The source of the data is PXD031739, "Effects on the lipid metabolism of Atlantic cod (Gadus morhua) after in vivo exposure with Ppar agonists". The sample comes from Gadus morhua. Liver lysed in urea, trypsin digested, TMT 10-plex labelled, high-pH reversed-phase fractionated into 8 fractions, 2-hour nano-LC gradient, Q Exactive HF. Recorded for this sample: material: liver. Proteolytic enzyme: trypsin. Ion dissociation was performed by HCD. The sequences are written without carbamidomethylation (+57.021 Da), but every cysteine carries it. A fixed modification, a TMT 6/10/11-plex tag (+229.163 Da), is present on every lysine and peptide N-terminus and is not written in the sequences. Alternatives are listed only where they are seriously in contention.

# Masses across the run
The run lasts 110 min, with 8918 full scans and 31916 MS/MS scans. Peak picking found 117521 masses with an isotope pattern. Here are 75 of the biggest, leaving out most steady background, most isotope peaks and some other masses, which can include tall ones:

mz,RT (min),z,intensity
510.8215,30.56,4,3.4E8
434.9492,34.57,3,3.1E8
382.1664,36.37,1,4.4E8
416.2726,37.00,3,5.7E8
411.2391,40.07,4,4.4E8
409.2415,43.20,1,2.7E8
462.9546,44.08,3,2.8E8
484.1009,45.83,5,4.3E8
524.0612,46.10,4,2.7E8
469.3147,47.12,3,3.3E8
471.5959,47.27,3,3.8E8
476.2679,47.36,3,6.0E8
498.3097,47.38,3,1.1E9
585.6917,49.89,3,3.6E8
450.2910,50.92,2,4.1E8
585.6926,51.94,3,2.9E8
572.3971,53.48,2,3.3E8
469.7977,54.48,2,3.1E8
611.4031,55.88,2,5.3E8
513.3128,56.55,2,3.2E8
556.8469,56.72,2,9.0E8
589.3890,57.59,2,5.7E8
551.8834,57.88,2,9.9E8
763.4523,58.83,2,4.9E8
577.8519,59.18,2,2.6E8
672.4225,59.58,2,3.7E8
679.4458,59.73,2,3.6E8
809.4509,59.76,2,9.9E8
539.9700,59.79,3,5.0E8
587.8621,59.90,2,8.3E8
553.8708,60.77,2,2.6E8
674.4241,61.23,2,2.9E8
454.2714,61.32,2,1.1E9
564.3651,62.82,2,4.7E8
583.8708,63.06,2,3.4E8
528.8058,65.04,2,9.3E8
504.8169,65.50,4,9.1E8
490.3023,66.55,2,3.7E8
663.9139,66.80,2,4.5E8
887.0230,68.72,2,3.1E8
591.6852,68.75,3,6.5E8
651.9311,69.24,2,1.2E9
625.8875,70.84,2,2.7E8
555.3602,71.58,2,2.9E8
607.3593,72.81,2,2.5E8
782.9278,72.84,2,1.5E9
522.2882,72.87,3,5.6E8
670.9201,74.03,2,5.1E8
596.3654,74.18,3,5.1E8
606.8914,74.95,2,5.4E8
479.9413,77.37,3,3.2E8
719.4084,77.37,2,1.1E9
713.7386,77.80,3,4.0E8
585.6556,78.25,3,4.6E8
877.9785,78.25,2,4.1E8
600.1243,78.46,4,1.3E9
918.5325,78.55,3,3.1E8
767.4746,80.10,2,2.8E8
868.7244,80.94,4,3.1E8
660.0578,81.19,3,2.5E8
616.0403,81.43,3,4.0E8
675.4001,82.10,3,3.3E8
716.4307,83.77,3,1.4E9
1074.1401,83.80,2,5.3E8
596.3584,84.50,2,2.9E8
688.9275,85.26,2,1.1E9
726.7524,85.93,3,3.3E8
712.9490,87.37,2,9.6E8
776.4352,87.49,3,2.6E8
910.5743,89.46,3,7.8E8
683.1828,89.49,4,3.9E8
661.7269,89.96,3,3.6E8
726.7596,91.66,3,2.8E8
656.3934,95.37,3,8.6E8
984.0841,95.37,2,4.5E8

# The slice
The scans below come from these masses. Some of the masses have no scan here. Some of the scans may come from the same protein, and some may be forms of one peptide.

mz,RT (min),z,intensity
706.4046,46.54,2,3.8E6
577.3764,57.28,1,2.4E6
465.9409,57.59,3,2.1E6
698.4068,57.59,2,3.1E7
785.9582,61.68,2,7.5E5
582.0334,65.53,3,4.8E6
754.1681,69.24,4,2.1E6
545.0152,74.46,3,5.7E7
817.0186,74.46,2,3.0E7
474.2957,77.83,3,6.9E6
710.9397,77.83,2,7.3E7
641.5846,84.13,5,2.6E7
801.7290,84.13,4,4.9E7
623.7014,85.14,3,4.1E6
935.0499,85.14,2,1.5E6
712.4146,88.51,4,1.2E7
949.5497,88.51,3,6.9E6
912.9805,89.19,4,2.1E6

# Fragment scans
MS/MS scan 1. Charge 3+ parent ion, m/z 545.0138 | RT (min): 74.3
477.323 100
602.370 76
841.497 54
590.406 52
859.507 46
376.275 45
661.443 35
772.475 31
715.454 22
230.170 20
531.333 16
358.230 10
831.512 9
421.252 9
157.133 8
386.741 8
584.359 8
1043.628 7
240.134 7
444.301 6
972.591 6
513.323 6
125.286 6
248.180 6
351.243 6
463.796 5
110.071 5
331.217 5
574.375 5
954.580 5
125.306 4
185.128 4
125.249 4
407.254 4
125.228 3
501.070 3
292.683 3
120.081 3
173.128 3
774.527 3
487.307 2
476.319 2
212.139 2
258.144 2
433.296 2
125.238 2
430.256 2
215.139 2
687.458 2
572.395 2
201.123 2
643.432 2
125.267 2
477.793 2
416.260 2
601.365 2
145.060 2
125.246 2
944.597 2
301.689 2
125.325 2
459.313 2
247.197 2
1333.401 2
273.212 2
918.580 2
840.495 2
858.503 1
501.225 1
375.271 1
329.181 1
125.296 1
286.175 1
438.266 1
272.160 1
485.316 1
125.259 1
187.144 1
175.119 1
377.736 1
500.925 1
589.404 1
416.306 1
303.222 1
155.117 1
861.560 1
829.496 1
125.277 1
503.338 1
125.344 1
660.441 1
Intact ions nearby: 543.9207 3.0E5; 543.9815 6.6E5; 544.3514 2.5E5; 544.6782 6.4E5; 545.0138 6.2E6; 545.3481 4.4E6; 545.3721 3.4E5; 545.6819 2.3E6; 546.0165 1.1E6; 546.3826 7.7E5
Call: TLSALGSLAITK
Assignment confidence: 0.99
Annotation: 376.275: y1 | 477.323: y2 | 590.406: y3 | 661.443: y4 | 774.527: y5 | 861.560: y6 | 918.580: y7 | 331.217: b1 | 444.301: b2 | 531.333: b3 | 602.370: b4 | 715.454: b5 | 772.475: b6 | 859.507: b7 | 972.591: b8 | 1043.628: b9 | 459.313: y2-18 | 572.395: y3-18 | 643.432: y4-18 | 513.323: b3-18 | 584.359: b4-18 | 841.497: b7-18 | 954.580: b8-18 | 303.222: a1 | 416.306: a2 | 503.338: a3 | 574.375: a4 | 687.458: a5 | 831.512: a7 | 944.597: a8 | 145.060: int GS | 157.133: int AL-28 | 173.128: int LS-28 | 185.128: int AL | 187.144: int IT-28 | 201.123: int LS | 215.139: int IT | 240.134: int LGS-18 | 258.144: int LGS | 272.160: int LSA | 286.175: int AIT | 329.181: int SALG | 230.170: tag ion

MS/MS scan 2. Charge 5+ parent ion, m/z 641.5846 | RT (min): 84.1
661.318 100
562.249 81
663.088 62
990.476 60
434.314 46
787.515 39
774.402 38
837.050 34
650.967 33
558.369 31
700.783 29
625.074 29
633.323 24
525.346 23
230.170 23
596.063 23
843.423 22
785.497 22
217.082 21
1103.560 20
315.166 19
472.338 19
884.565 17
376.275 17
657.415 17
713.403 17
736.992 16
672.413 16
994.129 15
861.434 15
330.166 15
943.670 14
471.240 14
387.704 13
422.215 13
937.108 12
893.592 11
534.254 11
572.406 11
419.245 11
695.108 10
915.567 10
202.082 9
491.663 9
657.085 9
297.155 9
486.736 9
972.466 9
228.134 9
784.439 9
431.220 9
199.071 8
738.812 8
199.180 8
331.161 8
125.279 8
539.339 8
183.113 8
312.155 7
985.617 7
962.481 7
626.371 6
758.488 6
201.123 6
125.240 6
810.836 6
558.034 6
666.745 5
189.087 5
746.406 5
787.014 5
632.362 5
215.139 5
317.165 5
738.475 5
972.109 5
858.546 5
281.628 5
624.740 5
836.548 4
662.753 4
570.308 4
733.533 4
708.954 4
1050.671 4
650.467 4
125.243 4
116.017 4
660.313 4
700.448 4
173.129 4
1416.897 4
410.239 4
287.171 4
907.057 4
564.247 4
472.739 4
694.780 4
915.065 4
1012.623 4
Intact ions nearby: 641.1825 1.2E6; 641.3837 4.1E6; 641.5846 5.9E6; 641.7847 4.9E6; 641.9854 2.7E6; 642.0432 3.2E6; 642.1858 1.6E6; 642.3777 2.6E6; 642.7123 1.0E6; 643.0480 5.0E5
Call: DGCVLSELINSLVTGDKPIKK selected as M+1
Assignment confidence: 0.99
Annotation: 376.275: y1 | 733.533: y2 | 943.670: y4 | 472.338: y4^2 | 650.967: y5^2 | 434.314: y5^3 | 736.992: y7^2 | 491.663: y7^3 | 787.515: y8^2 | 525.346: y8^3 | 837.050: y9^2 | 558.369: y9^3 | 893.592: y10^2 | 596.063: y10^3 | 937.108: y11^2 | 625.074: y11^3 | 994.129: y12^2 | 663.088: y12^3 | 1050.671: y13^2 | 700.783: y13^3 | 738.475: y14^3 | 562.249: b3 | 661.318: b4 | 774.402: b5 | 861.434: b6 | 990.476: b7 | 1103.560: b8 | 985.617: y12-17^2 | 843.423: b6-18 | 972.466: b7-18 | 534.254: a3 | 633.323: a4 | 746.406: a5 | 962.481: a7 | 173.129: int LS-28 | 183.113: int LS-18 | 189.087: int SE-28 | 199.071: int SE-18 | 201.123: int LS | 202.082: int NS | 217.082: int SE | 228.134: int IN | 297.155: int INS-18 | 312.155: int LSE-18 | 315.166: int INS | 330.166: int LSE | 230.170: tag ion | 738.812: y14^3 13C

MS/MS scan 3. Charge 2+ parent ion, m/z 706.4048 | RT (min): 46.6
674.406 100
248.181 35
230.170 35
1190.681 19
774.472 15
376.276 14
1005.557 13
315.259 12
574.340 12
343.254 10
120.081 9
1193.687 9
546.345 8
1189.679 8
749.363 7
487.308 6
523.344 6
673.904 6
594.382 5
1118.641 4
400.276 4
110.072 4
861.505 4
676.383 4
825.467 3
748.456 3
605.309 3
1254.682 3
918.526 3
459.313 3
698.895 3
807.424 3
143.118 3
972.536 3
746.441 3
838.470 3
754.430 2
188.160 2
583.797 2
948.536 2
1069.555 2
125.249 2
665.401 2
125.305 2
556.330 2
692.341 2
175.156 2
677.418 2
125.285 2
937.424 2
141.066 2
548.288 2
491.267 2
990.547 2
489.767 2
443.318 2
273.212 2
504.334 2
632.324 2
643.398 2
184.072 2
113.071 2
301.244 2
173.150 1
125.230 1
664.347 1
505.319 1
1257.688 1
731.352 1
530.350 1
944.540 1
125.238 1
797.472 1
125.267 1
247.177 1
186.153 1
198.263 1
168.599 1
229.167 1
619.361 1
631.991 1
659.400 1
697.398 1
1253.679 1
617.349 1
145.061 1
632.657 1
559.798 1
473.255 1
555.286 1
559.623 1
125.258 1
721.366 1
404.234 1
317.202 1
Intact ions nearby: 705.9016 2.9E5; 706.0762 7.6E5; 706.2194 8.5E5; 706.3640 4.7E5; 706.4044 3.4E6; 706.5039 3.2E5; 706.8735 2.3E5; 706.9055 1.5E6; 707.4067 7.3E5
Call: IGSSPM[Oxidation]AFK
Assignment confidence: 0.99
Annotation: 376.276: y1 | 523.344: y2 | 594.382: y3 | 838.470: y5 | 1069.555: y8 | 343.254: b1 | 400.276: b2 | 487.308: b3 | 574.340: b4 | 677.418: y4-64 | 774.472: y5-64 | 861.505: y6-64 | 948.536: y7-64 | 1005.557: y8-64 | 556.330: b4-18 | 754.430: b6-64 | 825.467: b7-64 | 972.536: b8-64 | 315.259: a1 | 459.313: a3 | 546.345: a4 | 674.406: prec-64^2 | 697.398: prec-18^2 | 120.081: immonium F | 230.170: tag ion

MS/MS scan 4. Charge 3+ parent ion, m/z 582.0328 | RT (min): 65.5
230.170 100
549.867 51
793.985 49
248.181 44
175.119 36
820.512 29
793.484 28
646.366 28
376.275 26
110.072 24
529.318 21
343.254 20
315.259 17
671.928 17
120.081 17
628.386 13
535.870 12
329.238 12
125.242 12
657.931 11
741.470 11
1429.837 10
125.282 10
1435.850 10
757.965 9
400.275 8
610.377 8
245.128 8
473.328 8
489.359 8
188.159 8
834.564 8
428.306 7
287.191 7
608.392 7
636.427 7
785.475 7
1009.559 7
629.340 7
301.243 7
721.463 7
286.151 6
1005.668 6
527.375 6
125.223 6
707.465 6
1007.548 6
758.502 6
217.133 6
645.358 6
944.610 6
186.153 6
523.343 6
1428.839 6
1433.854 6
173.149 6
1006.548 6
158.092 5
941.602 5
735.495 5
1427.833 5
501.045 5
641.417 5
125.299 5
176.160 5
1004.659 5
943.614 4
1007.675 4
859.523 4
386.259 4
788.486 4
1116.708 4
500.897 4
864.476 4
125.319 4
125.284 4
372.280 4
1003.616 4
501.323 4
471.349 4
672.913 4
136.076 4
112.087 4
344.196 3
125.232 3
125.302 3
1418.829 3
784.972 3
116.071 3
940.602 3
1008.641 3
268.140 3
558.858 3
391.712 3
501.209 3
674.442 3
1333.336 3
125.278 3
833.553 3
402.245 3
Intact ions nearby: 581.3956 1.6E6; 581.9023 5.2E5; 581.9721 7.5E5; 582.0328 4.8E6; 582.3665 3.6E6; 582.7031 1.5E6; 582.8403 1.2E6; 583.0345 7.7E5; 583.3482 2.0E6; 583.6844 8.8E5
Call: GLEVLKPFVQR
Assignment confidence: 0.99
Annotation: 175.119: y1 | 402.245: y3 | 646.366: y5 | 1003.616: y6 | 1116.708: y7 | 558.858: y7^2 | 608.392: y8^2 | 672.913: y9^2 | 287.191: b1 | 400.275: b2 | 529.318: b3 | 628.386: b4 | 741.470: b5 | 549.867: b6^2 | 671.928: b8^2 | 721.463: b9^2 | 158.092: y1-17 | 286.151: y2-17 | 629.340: y5-17 | 610.377: b4-18 | 372.280: a2 | 501.323: a3 | 344.196: int PFV | 112.087: immonium R-17 | 120.081: immonium F | 230.170: tag ion
Another precursor seems to contribute: ALGIGFAMR (2+, m/z 582.84): 641.417: b5 | 788.486: b6 | 859.523: b7 | 864.476: y8

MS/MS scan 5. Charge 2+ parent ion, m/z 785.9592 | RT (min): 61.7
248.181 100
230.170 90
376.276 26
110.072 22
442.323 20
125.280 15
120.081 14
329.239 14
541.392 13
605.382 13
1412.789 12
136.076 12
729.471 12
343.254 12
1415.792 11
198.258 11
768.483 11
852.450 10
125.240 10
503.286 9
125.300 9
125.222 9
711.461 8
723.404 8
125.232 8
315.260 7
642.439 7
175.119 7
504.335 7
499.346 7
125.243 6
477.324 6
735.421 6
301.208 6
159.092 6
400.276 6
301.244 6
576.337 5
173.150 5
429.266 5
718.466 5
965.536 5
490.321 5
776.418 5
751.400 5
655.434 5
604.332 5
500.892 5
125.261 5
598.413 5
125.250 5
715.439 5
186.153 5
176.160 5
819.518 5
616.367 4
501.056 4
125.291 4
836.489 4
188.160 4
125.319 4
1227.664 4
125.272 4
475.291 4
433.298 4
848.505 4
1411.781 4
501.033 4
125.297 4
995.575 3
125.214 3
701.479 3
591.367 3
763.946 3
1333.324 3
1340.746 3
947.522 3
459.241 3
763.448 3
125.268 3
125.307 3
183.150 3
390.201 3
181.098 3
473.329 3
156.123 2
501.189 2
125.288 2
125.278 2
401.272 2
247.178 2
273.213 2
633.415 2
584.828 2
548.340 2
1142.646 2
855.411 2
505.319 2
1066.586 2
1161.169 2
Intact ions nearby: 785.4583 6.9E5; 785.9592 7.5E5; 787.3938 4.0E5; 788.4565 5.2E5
Call: AQFFLGSTNK
Assignment confidence: 0.90
Annotation: 376.276: y1 | 490.321: y2 | 591.367: y3 | 735.421: y5 | 848.505: y6 | 995.575: y7 | 1142.646: y8 | 301.208: b1 | 429.266: b2 | 576.337: b3 | 723.404: b4 | 836.489: b5 | 273.213: a1 | 401.272: a2 | 548.340: a3 | 120.081: immonium F | 230.170: tag ion
Another precursor seems to contribute: LCTFTITQK (2+, m/z 785.46): 503.286: b2 | 504.335: y2 | 604.332: b3 | 605.382: y3 | 718.466: y4 | 751.400: b4 | 819.518: y5 | 852.450: b5 | 965.536: b6 | 1066.586: b7 | 1227.664: y8

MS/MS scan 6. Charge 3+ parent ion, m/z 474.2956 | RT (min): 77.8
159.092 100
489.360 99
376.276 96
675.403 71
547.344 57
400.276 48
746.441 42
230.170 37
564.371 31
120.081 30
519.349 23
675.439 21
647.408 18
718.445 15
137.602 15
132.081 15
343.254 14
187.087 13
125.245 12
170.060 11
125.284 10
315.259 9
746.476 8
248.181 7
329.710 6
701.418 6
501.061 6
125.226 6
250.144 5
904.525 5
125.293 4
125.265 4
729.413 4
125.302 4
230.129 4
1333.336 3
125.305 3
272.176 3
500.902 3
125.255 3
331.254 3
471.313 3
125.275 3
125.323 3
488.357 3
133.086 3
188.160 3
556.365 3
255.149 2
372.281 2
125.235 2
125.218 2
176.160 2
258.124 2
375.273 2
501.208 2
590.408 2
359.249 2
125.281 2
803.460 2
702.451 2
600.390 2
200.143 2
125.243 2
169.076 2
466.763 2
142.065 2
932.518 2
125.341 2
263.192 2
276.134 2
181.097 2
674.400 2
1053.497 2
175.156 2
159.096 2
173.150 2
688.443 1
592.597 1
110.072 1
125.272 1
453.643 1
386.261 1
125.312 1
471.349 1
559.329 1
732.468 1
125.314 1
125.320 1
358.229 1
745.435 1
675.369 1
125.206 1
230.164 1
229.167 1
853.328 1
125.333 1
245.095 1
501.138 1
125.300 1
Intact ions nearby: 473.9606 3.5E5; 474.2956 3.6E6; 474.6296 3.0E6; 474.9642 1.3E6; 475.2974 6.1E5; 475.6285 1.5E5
Call: IGFQAWLK
Assignment confidence: 0.99
Annotation: 376.276: y1 | 489.360: y2 | 675.439: y3 | 746.476: y4 | 343.254: b1 | 400.276: b2 | 547.344: b3 | 675.403: b4 | 746.441: b5 | 932.518: b6 | 359.249: y1-17 | 471.349: y2-18 | 329.710: y3-17^2 | 729.413: b5-17 | 315.259: a1 | 372.281: a2 | 519.349: a3 | 647.408: a4 | 718.445: a5 | 904.525: a6 | 230.129: int AW-28 | 258.124: int AW | 276.134: int FQ | 120.081: immonium F | 159.092: immonium W | 230.170: tag ion

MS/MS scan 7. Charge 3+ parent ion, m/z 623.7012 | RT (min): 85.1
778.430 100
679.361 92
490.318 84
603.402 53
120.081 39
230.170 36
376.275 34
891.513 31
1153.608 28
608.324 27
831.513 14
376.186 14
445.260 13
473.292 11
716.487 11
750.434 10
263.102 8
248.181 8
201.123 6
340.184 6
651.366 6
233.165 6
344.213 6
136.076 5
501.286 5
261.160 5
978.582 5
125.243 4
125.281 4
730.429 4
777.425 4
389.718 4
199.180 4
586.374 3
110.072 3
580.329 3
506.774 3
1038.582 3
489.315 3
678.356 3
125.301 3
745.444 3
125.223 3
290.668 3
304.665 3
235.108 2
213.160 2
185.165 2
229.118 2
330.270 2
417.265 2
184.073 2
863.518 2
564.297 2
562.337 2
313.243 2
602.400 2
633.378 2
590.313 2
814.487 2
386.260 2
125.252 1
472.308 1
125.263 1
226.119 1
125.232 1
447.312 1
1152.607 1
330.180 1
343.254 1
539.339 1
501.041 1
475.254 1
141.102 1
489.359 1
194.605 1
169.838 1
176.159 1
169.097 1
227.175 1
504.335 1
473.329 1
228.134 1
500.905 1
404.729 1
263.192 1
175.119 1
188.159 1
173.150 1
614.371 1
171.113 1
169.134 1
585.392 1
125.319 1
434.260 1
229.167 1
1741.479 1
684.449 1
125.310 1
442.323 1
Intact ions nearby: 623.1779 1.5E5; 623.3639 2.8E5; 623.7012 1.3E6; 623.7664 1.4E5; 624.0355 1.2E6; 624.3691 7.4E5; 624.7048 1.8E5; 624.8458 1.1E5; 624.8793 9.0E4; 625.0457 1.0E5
Call: NTYAVLFDIINK
Assignment confidence: 0.99
Annotation: 376.275: y1 | 490.318: y2 | 603.402: y3 | 716.487: y4 | 831.513: y5 | 978.582: y6 | 344.213: b1 | 445.260: b2 | 608.324: b3 | 679.361: b4 | 778.430: b5 | 891.513: b6 | 1038.582: b7 | 1153.608: b8 | 472.308: y2-18 | 473.292: y2-17 | 585.392: y3-18 | 586.374: y3-17 | 814.487: y5-17 | 590.313: b3-18 | 417.265: a2 | 580.329: a3 | 651.366: a4 | 750.434: a5 | 863.518: a6 | 171.113: int AV | 185.165: int VL-28 | 199.180: int II-28 | 201.123: int DI-28 | 213.160: int VL | 227.175: int II | 228.134: int IN | 229.118: int DI | 233.165: int LF-28 | 235.108: int YA | 261.160: int LF | 263.102: int FD | 376.186: int LFD | 475.254: int VLFD | 120.081: immonium F | 136.076: immonium Y | 230.170: tag ion

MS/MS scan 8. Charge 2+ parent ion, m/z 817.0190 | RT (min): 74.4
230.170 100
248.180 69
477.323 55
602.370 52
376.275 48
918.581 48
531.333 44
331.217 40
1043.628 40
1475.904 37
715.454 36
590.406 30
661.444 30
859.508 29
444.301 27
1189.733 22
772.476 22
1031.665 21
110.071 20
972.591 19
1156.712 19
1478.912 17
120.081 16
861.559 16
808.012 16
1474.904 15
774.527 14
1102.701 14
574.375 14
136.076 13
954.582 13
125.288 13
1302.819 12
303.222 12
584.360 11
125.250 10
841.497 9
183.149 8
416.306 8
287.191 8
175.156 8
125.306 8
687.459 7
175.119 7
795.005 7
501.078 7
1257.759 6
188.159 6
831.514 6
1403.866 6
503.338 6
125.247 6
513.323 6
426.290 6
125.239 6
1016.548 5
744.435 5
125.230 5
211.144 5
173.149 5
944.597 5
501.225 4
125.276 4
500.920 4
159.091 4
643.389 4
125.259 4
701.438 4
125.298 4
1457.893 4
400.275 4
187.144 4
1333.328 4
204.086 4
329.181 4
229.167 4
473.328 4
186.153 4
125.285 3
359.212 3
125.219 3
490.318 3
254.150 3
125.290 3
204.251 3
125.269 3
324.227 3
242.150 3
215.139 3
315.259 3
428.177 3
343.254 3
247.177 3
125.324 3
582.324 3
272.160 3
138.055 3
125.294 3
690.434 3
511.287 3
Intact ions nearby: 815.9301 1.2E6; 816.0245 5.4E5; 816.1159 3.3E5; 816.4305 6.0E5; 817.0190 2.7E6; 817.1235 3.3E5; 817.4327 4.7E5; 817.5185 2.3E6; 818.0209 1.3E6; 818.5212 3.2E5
The same neutral mass as scan 1, at another charge and at about the same time. The peaks in common include that scan's b9, y1, y2, y3, y4, y5, y6 and y7.
Call: TLSALGSLAITK
Assignment confidence: 0.99
Annotation: 376.275: y1 | 477.323: y2 | 590.406: y3 | 661.444: y4 | 774.527: y5 | 861.559: y6 | 918.581: y7 | 1031.665: y8 | 1102.701: y9 | 1189.733: y10 | 1302.819: y11 | 331.217: b1 | 444.301: b2 | 531.333: b3 | 602.370: b4 | 715.454: b5 | 772.476: b6 | 859.508: b7 | 972.591: b8 | 1043.628: b9 | 1156.712: b10 | 1257.759: b11 | 426.290: b2-18 | 513.323: b3-18 | 584.360: b4-18 | 841.497: b7-18 | 954.582: b8-18 | 303.222: a1 | 416.306: a2 | 503.338: a3 | 574.375: a4 | 687.459: a5 | 831.514: a7 | 944.597: a8 | 808.012: prec-18^2 | 187.144: int IT-28 | 215.139: int IT | 242.150: int ALG | 254.150: int LSA-18 | 272.160: int LSA | 329.181: int SALG | 230.170: tag ion

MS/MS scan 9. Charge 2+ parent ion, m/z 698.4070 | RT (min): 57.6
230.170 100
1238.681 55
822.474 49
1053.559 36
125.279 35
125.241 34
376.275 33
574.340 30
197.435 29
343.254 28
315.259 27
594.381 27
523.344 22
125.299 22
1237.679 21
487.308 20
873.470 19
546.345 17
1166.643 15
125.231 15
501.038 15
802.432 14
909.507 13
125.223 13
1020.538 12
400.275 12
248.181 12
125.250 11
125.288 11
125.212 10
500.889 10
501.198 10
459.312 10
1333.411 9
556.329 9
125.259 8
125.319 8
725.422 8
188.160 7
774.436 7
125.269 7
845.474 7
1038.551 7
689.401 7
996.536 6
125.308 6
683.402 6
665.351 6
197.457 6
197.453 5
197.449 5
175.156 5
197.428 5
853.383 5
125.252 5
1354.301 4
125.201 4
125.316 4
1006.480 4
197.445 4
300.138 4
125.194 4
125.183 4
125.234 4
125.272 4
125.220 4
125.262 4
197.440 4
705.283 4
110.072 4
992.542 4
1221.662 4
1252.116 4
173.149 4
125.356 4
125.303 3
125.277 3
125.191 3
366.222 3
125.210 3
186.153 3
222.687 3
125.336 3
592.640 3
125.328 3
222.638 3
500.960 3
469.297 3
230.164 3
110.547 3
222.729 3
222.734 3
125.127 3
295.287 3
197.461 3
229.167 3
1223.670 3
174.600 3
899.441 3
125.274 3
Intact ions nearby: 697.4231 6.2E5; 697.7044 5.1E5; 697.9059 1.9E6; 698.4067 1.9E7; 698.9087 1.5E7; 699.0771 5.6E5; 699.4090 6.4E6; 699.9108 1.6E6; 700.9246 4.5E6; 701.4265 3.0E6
Against scan 3, the neutral mass is about 16.00 Da lighter. Shared peaks include scan 3's b1, b2, b3, b4, y1, y2 and y3. Moved by the same mass: that scan's y5 to 822.474, y8 to 1053.559.
Call: IGSSPMAFK
Assignment confidence: 0.99
Annotation: 376.275: y1 | 523.344: y2 | 594.381: y3 | 725.422: y4 | 822.474: y5 | 909.507: y6 | 996.536: y7 | 1053.559: y8 | 343.254: b1 | 400.275: b2 | 487.308: b3 | 574.340: b4 | 802.432: b6 | 873.470: b7 | 1020.538: b8 | 469.297: b3-18 | 556.329: b4-18 | 315.259: a1 | 459.312: a3 | 546.345: a4 | 774.436: a6 | 845.474: a7 | 992.542: a8 | 689.401: prec-18^2 | 300.138: int PMA | 230.170: tag ion

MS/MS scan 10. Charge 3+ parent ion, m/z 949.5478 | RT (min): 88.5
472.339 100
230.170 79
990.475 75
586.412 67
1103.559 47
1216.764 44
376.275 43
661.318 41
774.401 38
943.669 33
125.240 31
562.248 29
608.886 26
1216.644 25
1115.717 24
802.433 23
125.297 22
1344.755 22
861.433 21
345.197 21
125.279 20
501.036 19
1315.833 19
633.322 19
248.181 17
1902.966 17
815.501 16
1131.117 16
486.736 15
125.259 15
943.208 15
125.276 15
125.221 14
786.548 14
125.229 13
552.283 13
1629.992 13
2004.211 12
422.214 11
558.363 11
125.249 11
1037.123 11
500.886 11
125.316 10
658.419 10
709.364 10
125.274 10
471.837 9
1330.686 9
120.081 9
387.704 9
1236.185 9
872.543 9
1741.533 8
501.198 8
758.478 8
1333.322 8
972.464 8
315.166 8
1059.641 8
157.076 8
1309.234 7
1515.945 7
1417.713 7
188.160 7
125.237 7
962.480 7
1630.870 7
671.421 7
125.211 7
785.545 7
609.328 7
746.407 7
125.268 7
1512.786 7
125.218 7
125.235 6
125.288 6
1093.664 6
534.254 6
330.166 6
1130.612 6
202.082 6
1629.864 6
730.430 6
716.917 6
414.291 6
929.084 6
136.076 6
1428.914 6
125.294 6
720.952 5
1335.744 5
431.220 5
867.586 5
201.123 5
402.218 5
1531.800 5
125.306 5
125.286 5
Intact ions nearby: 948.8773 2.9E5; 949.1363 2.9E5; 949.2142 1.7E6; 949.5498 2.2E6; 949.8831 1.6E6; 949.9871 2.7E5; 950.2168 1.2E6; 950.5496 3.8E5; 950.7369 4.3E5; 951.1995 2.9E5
Call: DGCVLSELINSLVTGDKPIK selected as M+1
Assignment confidence: 0.99
Annotation: 376.275: y1 | 586.412: y3 | 943.669: y4 | 472.339: y4^2 | 1115.717: y6 | 558.363: y6^2 | 1216.764: y7 | 608.886: y7^2 | 1315.833: y8 | 658.419: y8^2 | 1428.914: y9 | 1515.945: y10 | 758.478: y10^2 | 1629.992: y11 | 815.501: y11^2 | 345.197: b1 | 402.218: b2 | 562.248: b3 | 661.318: b4 | 774.401: b5 | 861.433: b6 | 990.475: b7 | 1103.559: b8 | 1216.644: b9 | 1330.686: b10 | 1417.713: b11 | 1629.864: b13 | 1902.966: b16 | 1130.612: b17^2 | 972.464: b7-18 | 1512.786: b12-18 | 534.254: a3 | 633.322: a4 | 746.407: a5 | 962.480: a7 | 943.208: prec-18^3 | 201.123: int LS | 202.082: int NS | 315.166: int INS | 330.166: int LSE | 230.170: tag ion | 1131.117: b17^2 13C | 1630.870: b13 13C

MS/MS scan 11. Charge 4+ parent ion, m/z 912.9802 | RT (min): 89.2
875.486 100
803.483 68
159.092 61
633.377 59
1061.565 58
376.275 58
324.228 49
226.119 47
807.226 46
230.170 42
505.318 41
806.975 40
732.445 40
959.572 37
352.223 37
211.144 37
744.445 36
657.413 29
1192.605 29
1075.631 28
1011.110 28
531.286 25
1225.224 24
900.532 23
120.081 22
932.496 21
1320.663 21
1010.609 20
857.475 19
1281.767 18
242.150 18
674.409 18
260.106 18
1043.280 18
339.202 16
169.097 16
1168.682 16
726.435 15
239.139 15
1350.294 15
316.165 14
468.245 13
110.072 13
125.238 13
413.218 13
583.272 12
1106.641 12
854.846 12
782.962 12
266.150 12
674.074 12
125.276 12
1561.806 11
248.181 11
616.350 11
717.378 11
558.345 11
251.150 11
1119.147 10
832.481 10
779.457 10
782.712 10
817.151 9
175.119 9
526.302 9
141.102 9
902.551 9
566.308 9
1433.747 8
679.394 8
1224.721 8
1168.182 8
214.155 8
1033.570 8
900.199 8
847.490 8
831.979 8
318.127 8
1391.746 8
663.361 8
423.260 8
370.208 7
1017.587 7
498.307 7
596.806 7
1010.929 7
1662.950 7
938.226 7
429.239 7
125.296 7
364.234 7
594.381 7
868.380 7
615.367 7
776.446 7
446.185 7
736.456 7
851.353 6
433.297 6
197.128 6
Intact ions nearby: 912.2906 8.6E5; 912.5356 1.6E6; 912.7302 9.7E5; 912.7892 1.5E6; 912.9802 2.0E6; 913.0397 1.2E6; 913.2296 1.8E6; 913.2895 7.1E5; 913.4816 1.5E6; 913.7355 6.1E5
Call: LNTVSMWMQLQIPQIEDGNNFGVAVQEK selected as M+1
Assignment confidence: 0.95
Annotation: 376.275: y1 | 505.318: y2 | 633.377: y3 | 732.445: y4 | 803.483: y5 | 902.551: y6 | 959.572: y7 | 1106.641: y8 | 1391.746: y11 | 558.345: b3 | 657.413: b4 | 744.445: b5 | 875.486: b6 | 1061.565: b7 | 1192.605: b8 | 1320.663: b9 | 1433.747: b10 | 1561.806: b11 | 615.367: y3-18 | 616.350: y3-17 | 726.435: b5-18 | 857.475: b6-18 | 847.490: a6 | 1033.570: a7 | 211.144: int IP | 214.155: int QL-28 | 226.119: int PQ | 242.150: int QL | 260.106: int MQ | 318.127: int MW | 339.202: int QIP | 370.208: int QLQ | 446.185: int WMQ | 468.245: int PQIE | 583.272: int PQIED | 120.081: immonium F | 159.092: immonium W | 230.170: tag ion

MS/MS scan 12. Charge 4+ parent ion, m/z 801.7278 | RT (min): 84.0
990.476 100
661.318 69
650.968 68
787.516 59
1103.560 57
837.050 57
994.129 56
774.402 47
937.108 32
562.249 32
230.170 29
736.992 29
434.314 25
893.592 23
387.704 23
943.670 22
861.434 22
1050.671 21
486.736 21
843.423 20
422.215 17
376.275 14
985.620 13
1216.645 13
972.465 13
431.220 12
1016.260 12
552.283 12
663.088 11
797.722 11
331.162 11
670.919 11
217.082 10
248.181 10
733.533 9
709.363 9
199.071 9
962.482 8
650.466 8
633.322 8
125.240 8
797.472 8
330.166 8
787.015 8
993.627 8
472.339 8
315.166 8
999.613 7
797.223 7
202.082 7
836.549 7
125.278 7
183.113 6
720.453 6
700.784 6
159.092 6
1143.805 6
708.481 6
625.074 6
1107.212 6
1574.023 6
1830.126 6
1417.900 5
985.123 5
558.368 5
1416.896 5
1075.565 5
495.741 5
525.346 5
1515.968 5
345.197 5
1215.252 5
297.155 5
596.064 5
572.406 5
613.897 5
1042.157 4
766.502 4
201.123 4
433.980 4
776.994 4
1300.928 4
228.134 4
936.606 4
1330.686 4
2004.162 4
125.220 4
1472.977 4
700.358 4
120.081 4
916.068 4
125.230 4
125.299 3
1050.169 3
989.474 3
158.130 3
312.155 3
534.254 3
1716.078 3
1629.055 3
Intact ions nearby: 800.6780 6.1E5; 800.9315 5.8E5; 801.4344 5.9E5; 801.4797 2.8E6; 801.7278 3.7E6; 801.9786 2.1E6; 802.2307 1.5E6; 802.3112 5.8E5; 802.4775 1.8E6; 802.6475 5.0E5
Call: DGCVLSELINSLVTGDKPIKK selected as M+1
Assignment confidence: 0.99
Annotation: 376.275: y1 | 733.533: y2 | 943.670: y4 | 472.339: y4^2 | 1300.928: y5 | 650.968: y5^2 | 434.314: y5^3 | 708.481: y6^2 | 1472.977: y7 | 736.992: y7^2 | 1574.023: y8 | 787.516: y8^2 | 525.346: y8^3 | 837.050: y9^2 | 558.368: y9^3 | 893.592: y10^2 | 596.064: y10^3 | 937.108: y11^2 | 625.074: y11^3 | 994.129: y12^2 | 663.088: y12^3 | 1050.671: y13^2 | 700.784: y13^3 | 1107.212: y14^2 | 1215.252: y16^2 | 345.197: b1 | 562.249: b3 | 661.318: b4 | 774.402: b5 | 861.434: b6 | 990.476: b7 | 1103.560: b8 | 1216.645: b9 | 1330.686: b10 | 985.123: y12-18^2 | 985.620: y12-17^2 | 1042.157: y13-17^2 | 843.423: b6-18 | 972.465: b7-18 | 534.254: a3 | 633.322: a4 | 962.482: a7 | 1075.565: a8 | 797.223: prec-17^4 | 183.113: int LS-18 | 199.071: int SE-18 | 201.123: int LS | 202.082: int NS | 217.082: int SE | 228.134: int IN | 297.155: int INS-18 | 312.155: int LSE-18 | 315.166: int INS | 330.166: int LSE | 230.170: tag ion | 797.472: prec-17^4 13C | 797.722: prec-17^4 13C2

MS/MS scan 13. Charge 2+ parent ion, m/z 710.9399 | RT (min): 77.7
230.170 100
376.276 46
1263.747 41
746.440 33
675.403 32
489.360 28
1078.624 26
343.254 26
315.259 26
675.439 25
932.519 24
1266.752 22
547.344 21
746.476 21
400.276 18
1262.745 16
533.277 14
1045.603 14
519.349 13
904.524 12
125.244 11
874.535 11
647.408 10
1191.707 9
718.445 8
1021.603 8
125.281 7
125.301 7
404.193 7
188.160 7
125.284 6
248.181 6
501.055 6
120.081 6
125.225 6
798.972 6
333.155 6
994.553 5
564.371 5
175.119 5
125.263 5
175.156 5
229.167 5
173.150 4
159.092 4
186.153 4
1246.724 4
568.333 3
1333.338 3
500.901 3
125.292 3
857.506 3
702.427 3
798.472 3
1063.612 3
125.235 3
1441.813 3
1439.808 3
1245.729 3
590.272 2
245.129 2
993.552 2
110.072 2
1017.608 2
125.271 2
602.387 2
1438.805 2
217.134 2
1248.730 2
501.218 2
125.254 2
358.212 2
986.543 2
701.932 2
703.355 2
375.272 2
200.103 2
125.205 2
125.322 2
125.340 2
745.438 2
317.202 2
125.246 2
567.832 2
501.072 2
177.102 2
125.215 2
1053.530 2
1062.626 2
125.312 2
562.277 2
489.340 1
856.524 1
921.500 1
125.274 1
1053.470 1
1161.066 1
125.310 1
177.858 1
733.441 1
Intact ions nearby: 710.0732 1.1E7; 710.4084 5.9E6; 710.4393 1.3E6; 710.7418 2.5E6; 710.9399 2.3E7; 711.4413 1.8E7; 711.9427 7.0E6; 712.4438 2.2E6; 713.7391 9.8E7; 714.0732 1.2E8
Same neutral mass as scan 6, in a different charge state and at about the same time. The peaks in common include that scan's b3, b4, b5, b6, y1, y2, y3 and y4.
Call: IGFQAWLK
Assignment confidence: 0.99
Annotation: 376.276: y1 | 489.360: y2 | 675.439: y3 | 746.476: y4 | 874.535: y5 | 1021.603: y6 | 1078.624: y7 | 343.254: b1 | 400.276: b2 | 547.344: b3 | 675.403: b4 | 746.440: b5 | 932.519: b6 | 1045.603: b7 | 857.506: y5-17 | 315.259: a1 | 519.349: a3 | 647.408: a4 | 718.445: a5 | 904.524: a6 | 1017.608: a7 | 701.932: prec-18^2 | 702.427: prec-17^2 | 200.103: int QA | 333.155: int GFQ | 404.193: int GFQA | 120.081: immonium F | 159.092: immonium W | 230.170: tag ion

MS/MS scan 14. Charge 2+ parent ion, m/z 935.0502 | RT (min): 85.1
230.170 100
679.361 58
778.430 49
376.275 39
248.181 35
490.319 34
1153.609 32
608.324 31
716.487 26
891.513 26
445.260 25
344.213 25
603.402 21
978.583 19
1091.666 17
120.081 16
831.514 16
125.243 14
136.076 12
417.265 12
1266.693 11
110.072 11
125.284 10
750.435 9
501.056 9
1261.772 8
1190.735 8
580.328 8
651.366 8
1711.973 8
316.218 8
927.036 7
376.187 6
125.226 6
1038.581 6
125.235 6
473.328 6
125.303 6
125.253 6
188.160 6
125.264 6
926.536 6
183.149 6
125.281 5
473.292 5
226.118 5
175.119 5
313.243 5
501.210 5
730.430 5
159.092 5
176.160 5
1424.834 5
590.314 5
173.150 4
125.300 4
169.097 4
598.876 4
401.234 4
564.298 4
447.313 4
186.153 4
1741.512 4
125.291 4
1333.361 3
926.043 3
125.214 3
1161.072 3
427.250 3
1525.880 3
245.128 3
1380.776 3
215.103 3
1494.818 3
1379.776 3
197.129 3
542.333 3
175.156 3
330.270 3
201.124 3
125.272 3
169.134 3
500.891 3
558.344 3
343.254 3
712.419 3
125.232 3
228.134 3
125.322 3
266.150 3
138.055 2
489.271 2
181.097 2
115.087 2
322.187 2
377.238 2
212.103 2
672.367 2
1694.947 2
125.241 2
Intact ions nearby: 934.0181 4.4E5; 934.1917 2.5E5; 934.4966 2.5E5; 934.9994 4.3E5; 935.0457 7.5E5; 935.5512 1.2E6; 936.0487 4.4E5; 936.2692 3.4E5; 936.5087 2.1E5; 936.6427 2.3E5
Same neutral mass as scan 7, at another charge and at about the same time. Recurring here: that scan's b7, b8, y1, y2, y3, y4, y5 and y6.
Call: NTYAVLFDIINK
Assignment confidence: 0.99
Annotation: 376.275: y1 | 490.319: y2 | 603.402: y3 | 716.487: y4 | 831.514: y5 | 978.583: y6 | 1091.666: y7 | 1190.735: y8 | 1261.772: y9 | 1424.834: y10 | 1525.880: y11 | 344.213: b1 | 445.260: b2 | 608.324: b3 | 679.361: b4 | 778.430: b5 | 891.513: b6 | 1038.581: b7 | 1153.609: b8 | 1266.693: b9 | 1379.776: b10 | 473.292: y2-17 | 427.250: b2-18 | 590.314: b3-18 | 316.218: a1 | 417.265: a2 | 580.328: a3 | 651.366: a4 | 750.435: a5 | 926.043: prec-18^2 | 926.536: prec-17^2 | 228.134: int IN | 376.187: int LFD | 489.271: int LFDI | 120.081: immonium F | 136.076: immonium Y | 230.170: tag ion | 927.036: prec-17^2 13C | 1380.776: b10 13C

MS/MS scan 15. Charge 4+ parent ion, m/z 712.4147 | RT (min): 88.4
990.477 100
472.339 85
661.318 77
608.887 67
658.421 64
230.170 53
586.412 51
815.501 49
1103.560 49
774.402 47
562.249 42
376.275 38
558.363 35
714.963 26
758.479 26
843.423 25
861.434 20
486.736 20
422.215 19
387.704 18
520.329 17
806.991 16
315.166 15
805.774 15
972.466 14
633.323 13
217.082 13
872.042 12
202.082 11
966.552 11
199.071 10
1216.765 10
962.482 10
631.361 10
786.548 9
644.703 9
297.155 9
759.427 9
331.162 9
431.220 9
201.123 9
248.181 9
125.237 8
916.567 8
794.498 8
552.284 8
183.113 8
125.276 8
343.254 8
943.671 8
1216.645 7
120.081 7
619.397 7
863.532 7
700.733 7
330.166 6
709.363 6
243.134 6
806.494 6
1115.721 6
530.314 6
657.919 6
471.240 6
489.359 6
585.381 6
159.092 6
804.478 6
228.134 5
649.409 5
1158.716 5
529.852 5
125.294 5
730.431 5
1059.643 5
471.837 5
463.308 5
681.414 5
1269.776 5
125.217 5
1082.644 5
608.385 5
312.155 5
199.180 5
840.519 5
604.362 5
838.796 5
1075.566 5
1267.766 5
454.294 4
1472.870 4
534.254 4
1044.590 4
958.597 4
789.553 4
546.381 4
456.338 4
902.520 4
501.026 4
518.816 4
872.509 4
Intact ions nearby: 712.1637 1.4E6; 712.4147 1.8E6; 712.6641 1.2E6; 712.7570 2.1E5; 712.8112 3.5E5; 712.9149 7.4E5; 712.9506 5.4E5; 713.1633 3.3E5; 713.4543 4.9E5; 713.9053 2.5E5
Call: DGCVLSELINSLVTGDKPIK selected as M+1
Assignment confidence: 0.99
Annotation: 376.275: y1 | 489.359: y2 | 586.412: y3 | 943.671: y4 | 472.339: y4^2 | 529.852: y5^2 | 1115.721: y6 | 558.363: y6^2 | 1216.765: y7 | 608.887: y7^2 | 658.421: y8^2 | 714.963: y9^2 | 758.479: y10^2 | 815.501: y11^2 | 872.042: y12^2 | 619.397: y13^3 | 562.249: b3 | 661.318: b4 | 774.402: b5 | 861.434: b6 | 990.477: b7 | 1103.560: b8 | 1216.645: b9 | 649.409: y8-18^2 | 806.494: y11-18^2 | 806.991: y11-17^2 | 863.532: y12-17^2 | 843.423: b6-18 | 972.466: b7-18 | 534.254: a3 | 633.323: a4 | 962.482: a7 | 1075.566: a8 | 183.113: int LS-18 | 199.071: int SE-18 | 201.123: int LS | 202.082: int NS | 217.082: int SE | 228.134: int IN | 243.134: int EL | 297.155: int INS-18 | 312.155: int LSE-18 | 315.166: int INS | 330.166: int LSE | 530.314: int GDK | 631.361: int TGDK | 230.170: tag ion

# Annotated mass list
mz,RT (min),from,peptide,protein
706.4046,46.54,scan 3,IGSSPM[Oxidation]AFK,TAGLN
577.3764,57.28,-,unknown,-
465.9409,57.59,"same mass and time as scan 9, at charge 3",IGSSPMAFK,TAGLN
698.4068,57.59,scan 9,IGSSPMAFK,TAGLN
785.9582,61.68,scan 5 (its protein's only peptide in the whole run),AQFFLGSTNK,ARMC1 (rests on one peptide)
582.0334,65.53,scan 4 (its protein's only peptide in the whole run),GLEVLKPFVQR,MARS1 (rests on one peptide)
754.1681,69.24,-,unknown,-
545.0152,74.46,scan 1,TLSALGSLAITK,TAGLN
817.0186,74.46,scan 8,TLSALGSLAITK,TAGLN
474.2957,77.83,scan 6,IGFQAWLK,TAGLN
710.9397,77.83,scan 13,IGFQAWLK,TAGLN
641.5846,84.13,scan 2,DGCVLSELINSLVTGDKPIKK selected as M+1,TAGLN
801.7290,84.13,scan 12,DGCVLSELINSLVTGDKPIKK selected as M+1,TAGLN
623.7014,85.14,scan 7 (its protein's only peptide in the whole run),NTYAVLFDIINK,psme1 (rests on one peptide)
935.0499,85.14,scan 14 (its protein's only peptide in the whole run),NTYAVLFDIINK,psme1 (rests on one peptide)
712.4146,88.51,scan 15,DGCVLSELINSLVTGDKPIK selected as M+1,TAGLN
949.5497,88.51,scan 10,DGCVLSELINSLVTGDKPIK selected as M+1,TAGLN
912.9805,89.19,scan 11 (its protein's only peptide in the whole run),LNTVSMWMQLQIPQIEDGNNFGVAVQEK selected as M+1,psme1 (rests on one peptide)

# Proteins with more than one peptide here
- Scans 1, 2, 3, 6, 8, 9, 10, 12, 13 and 15: 5 peptides of Transgelin (TAGLN, A0A8C5FFR2). These scans cover residues 57-94 and 134-145 of its 204 residues.
- Scans 7, 11 and 14: 2 peptides of Proteasome activator complex subunit 1 (psme1, A0A8C5FVS9). These scans cover residues 127-154 and 220-231 of its 248 residues.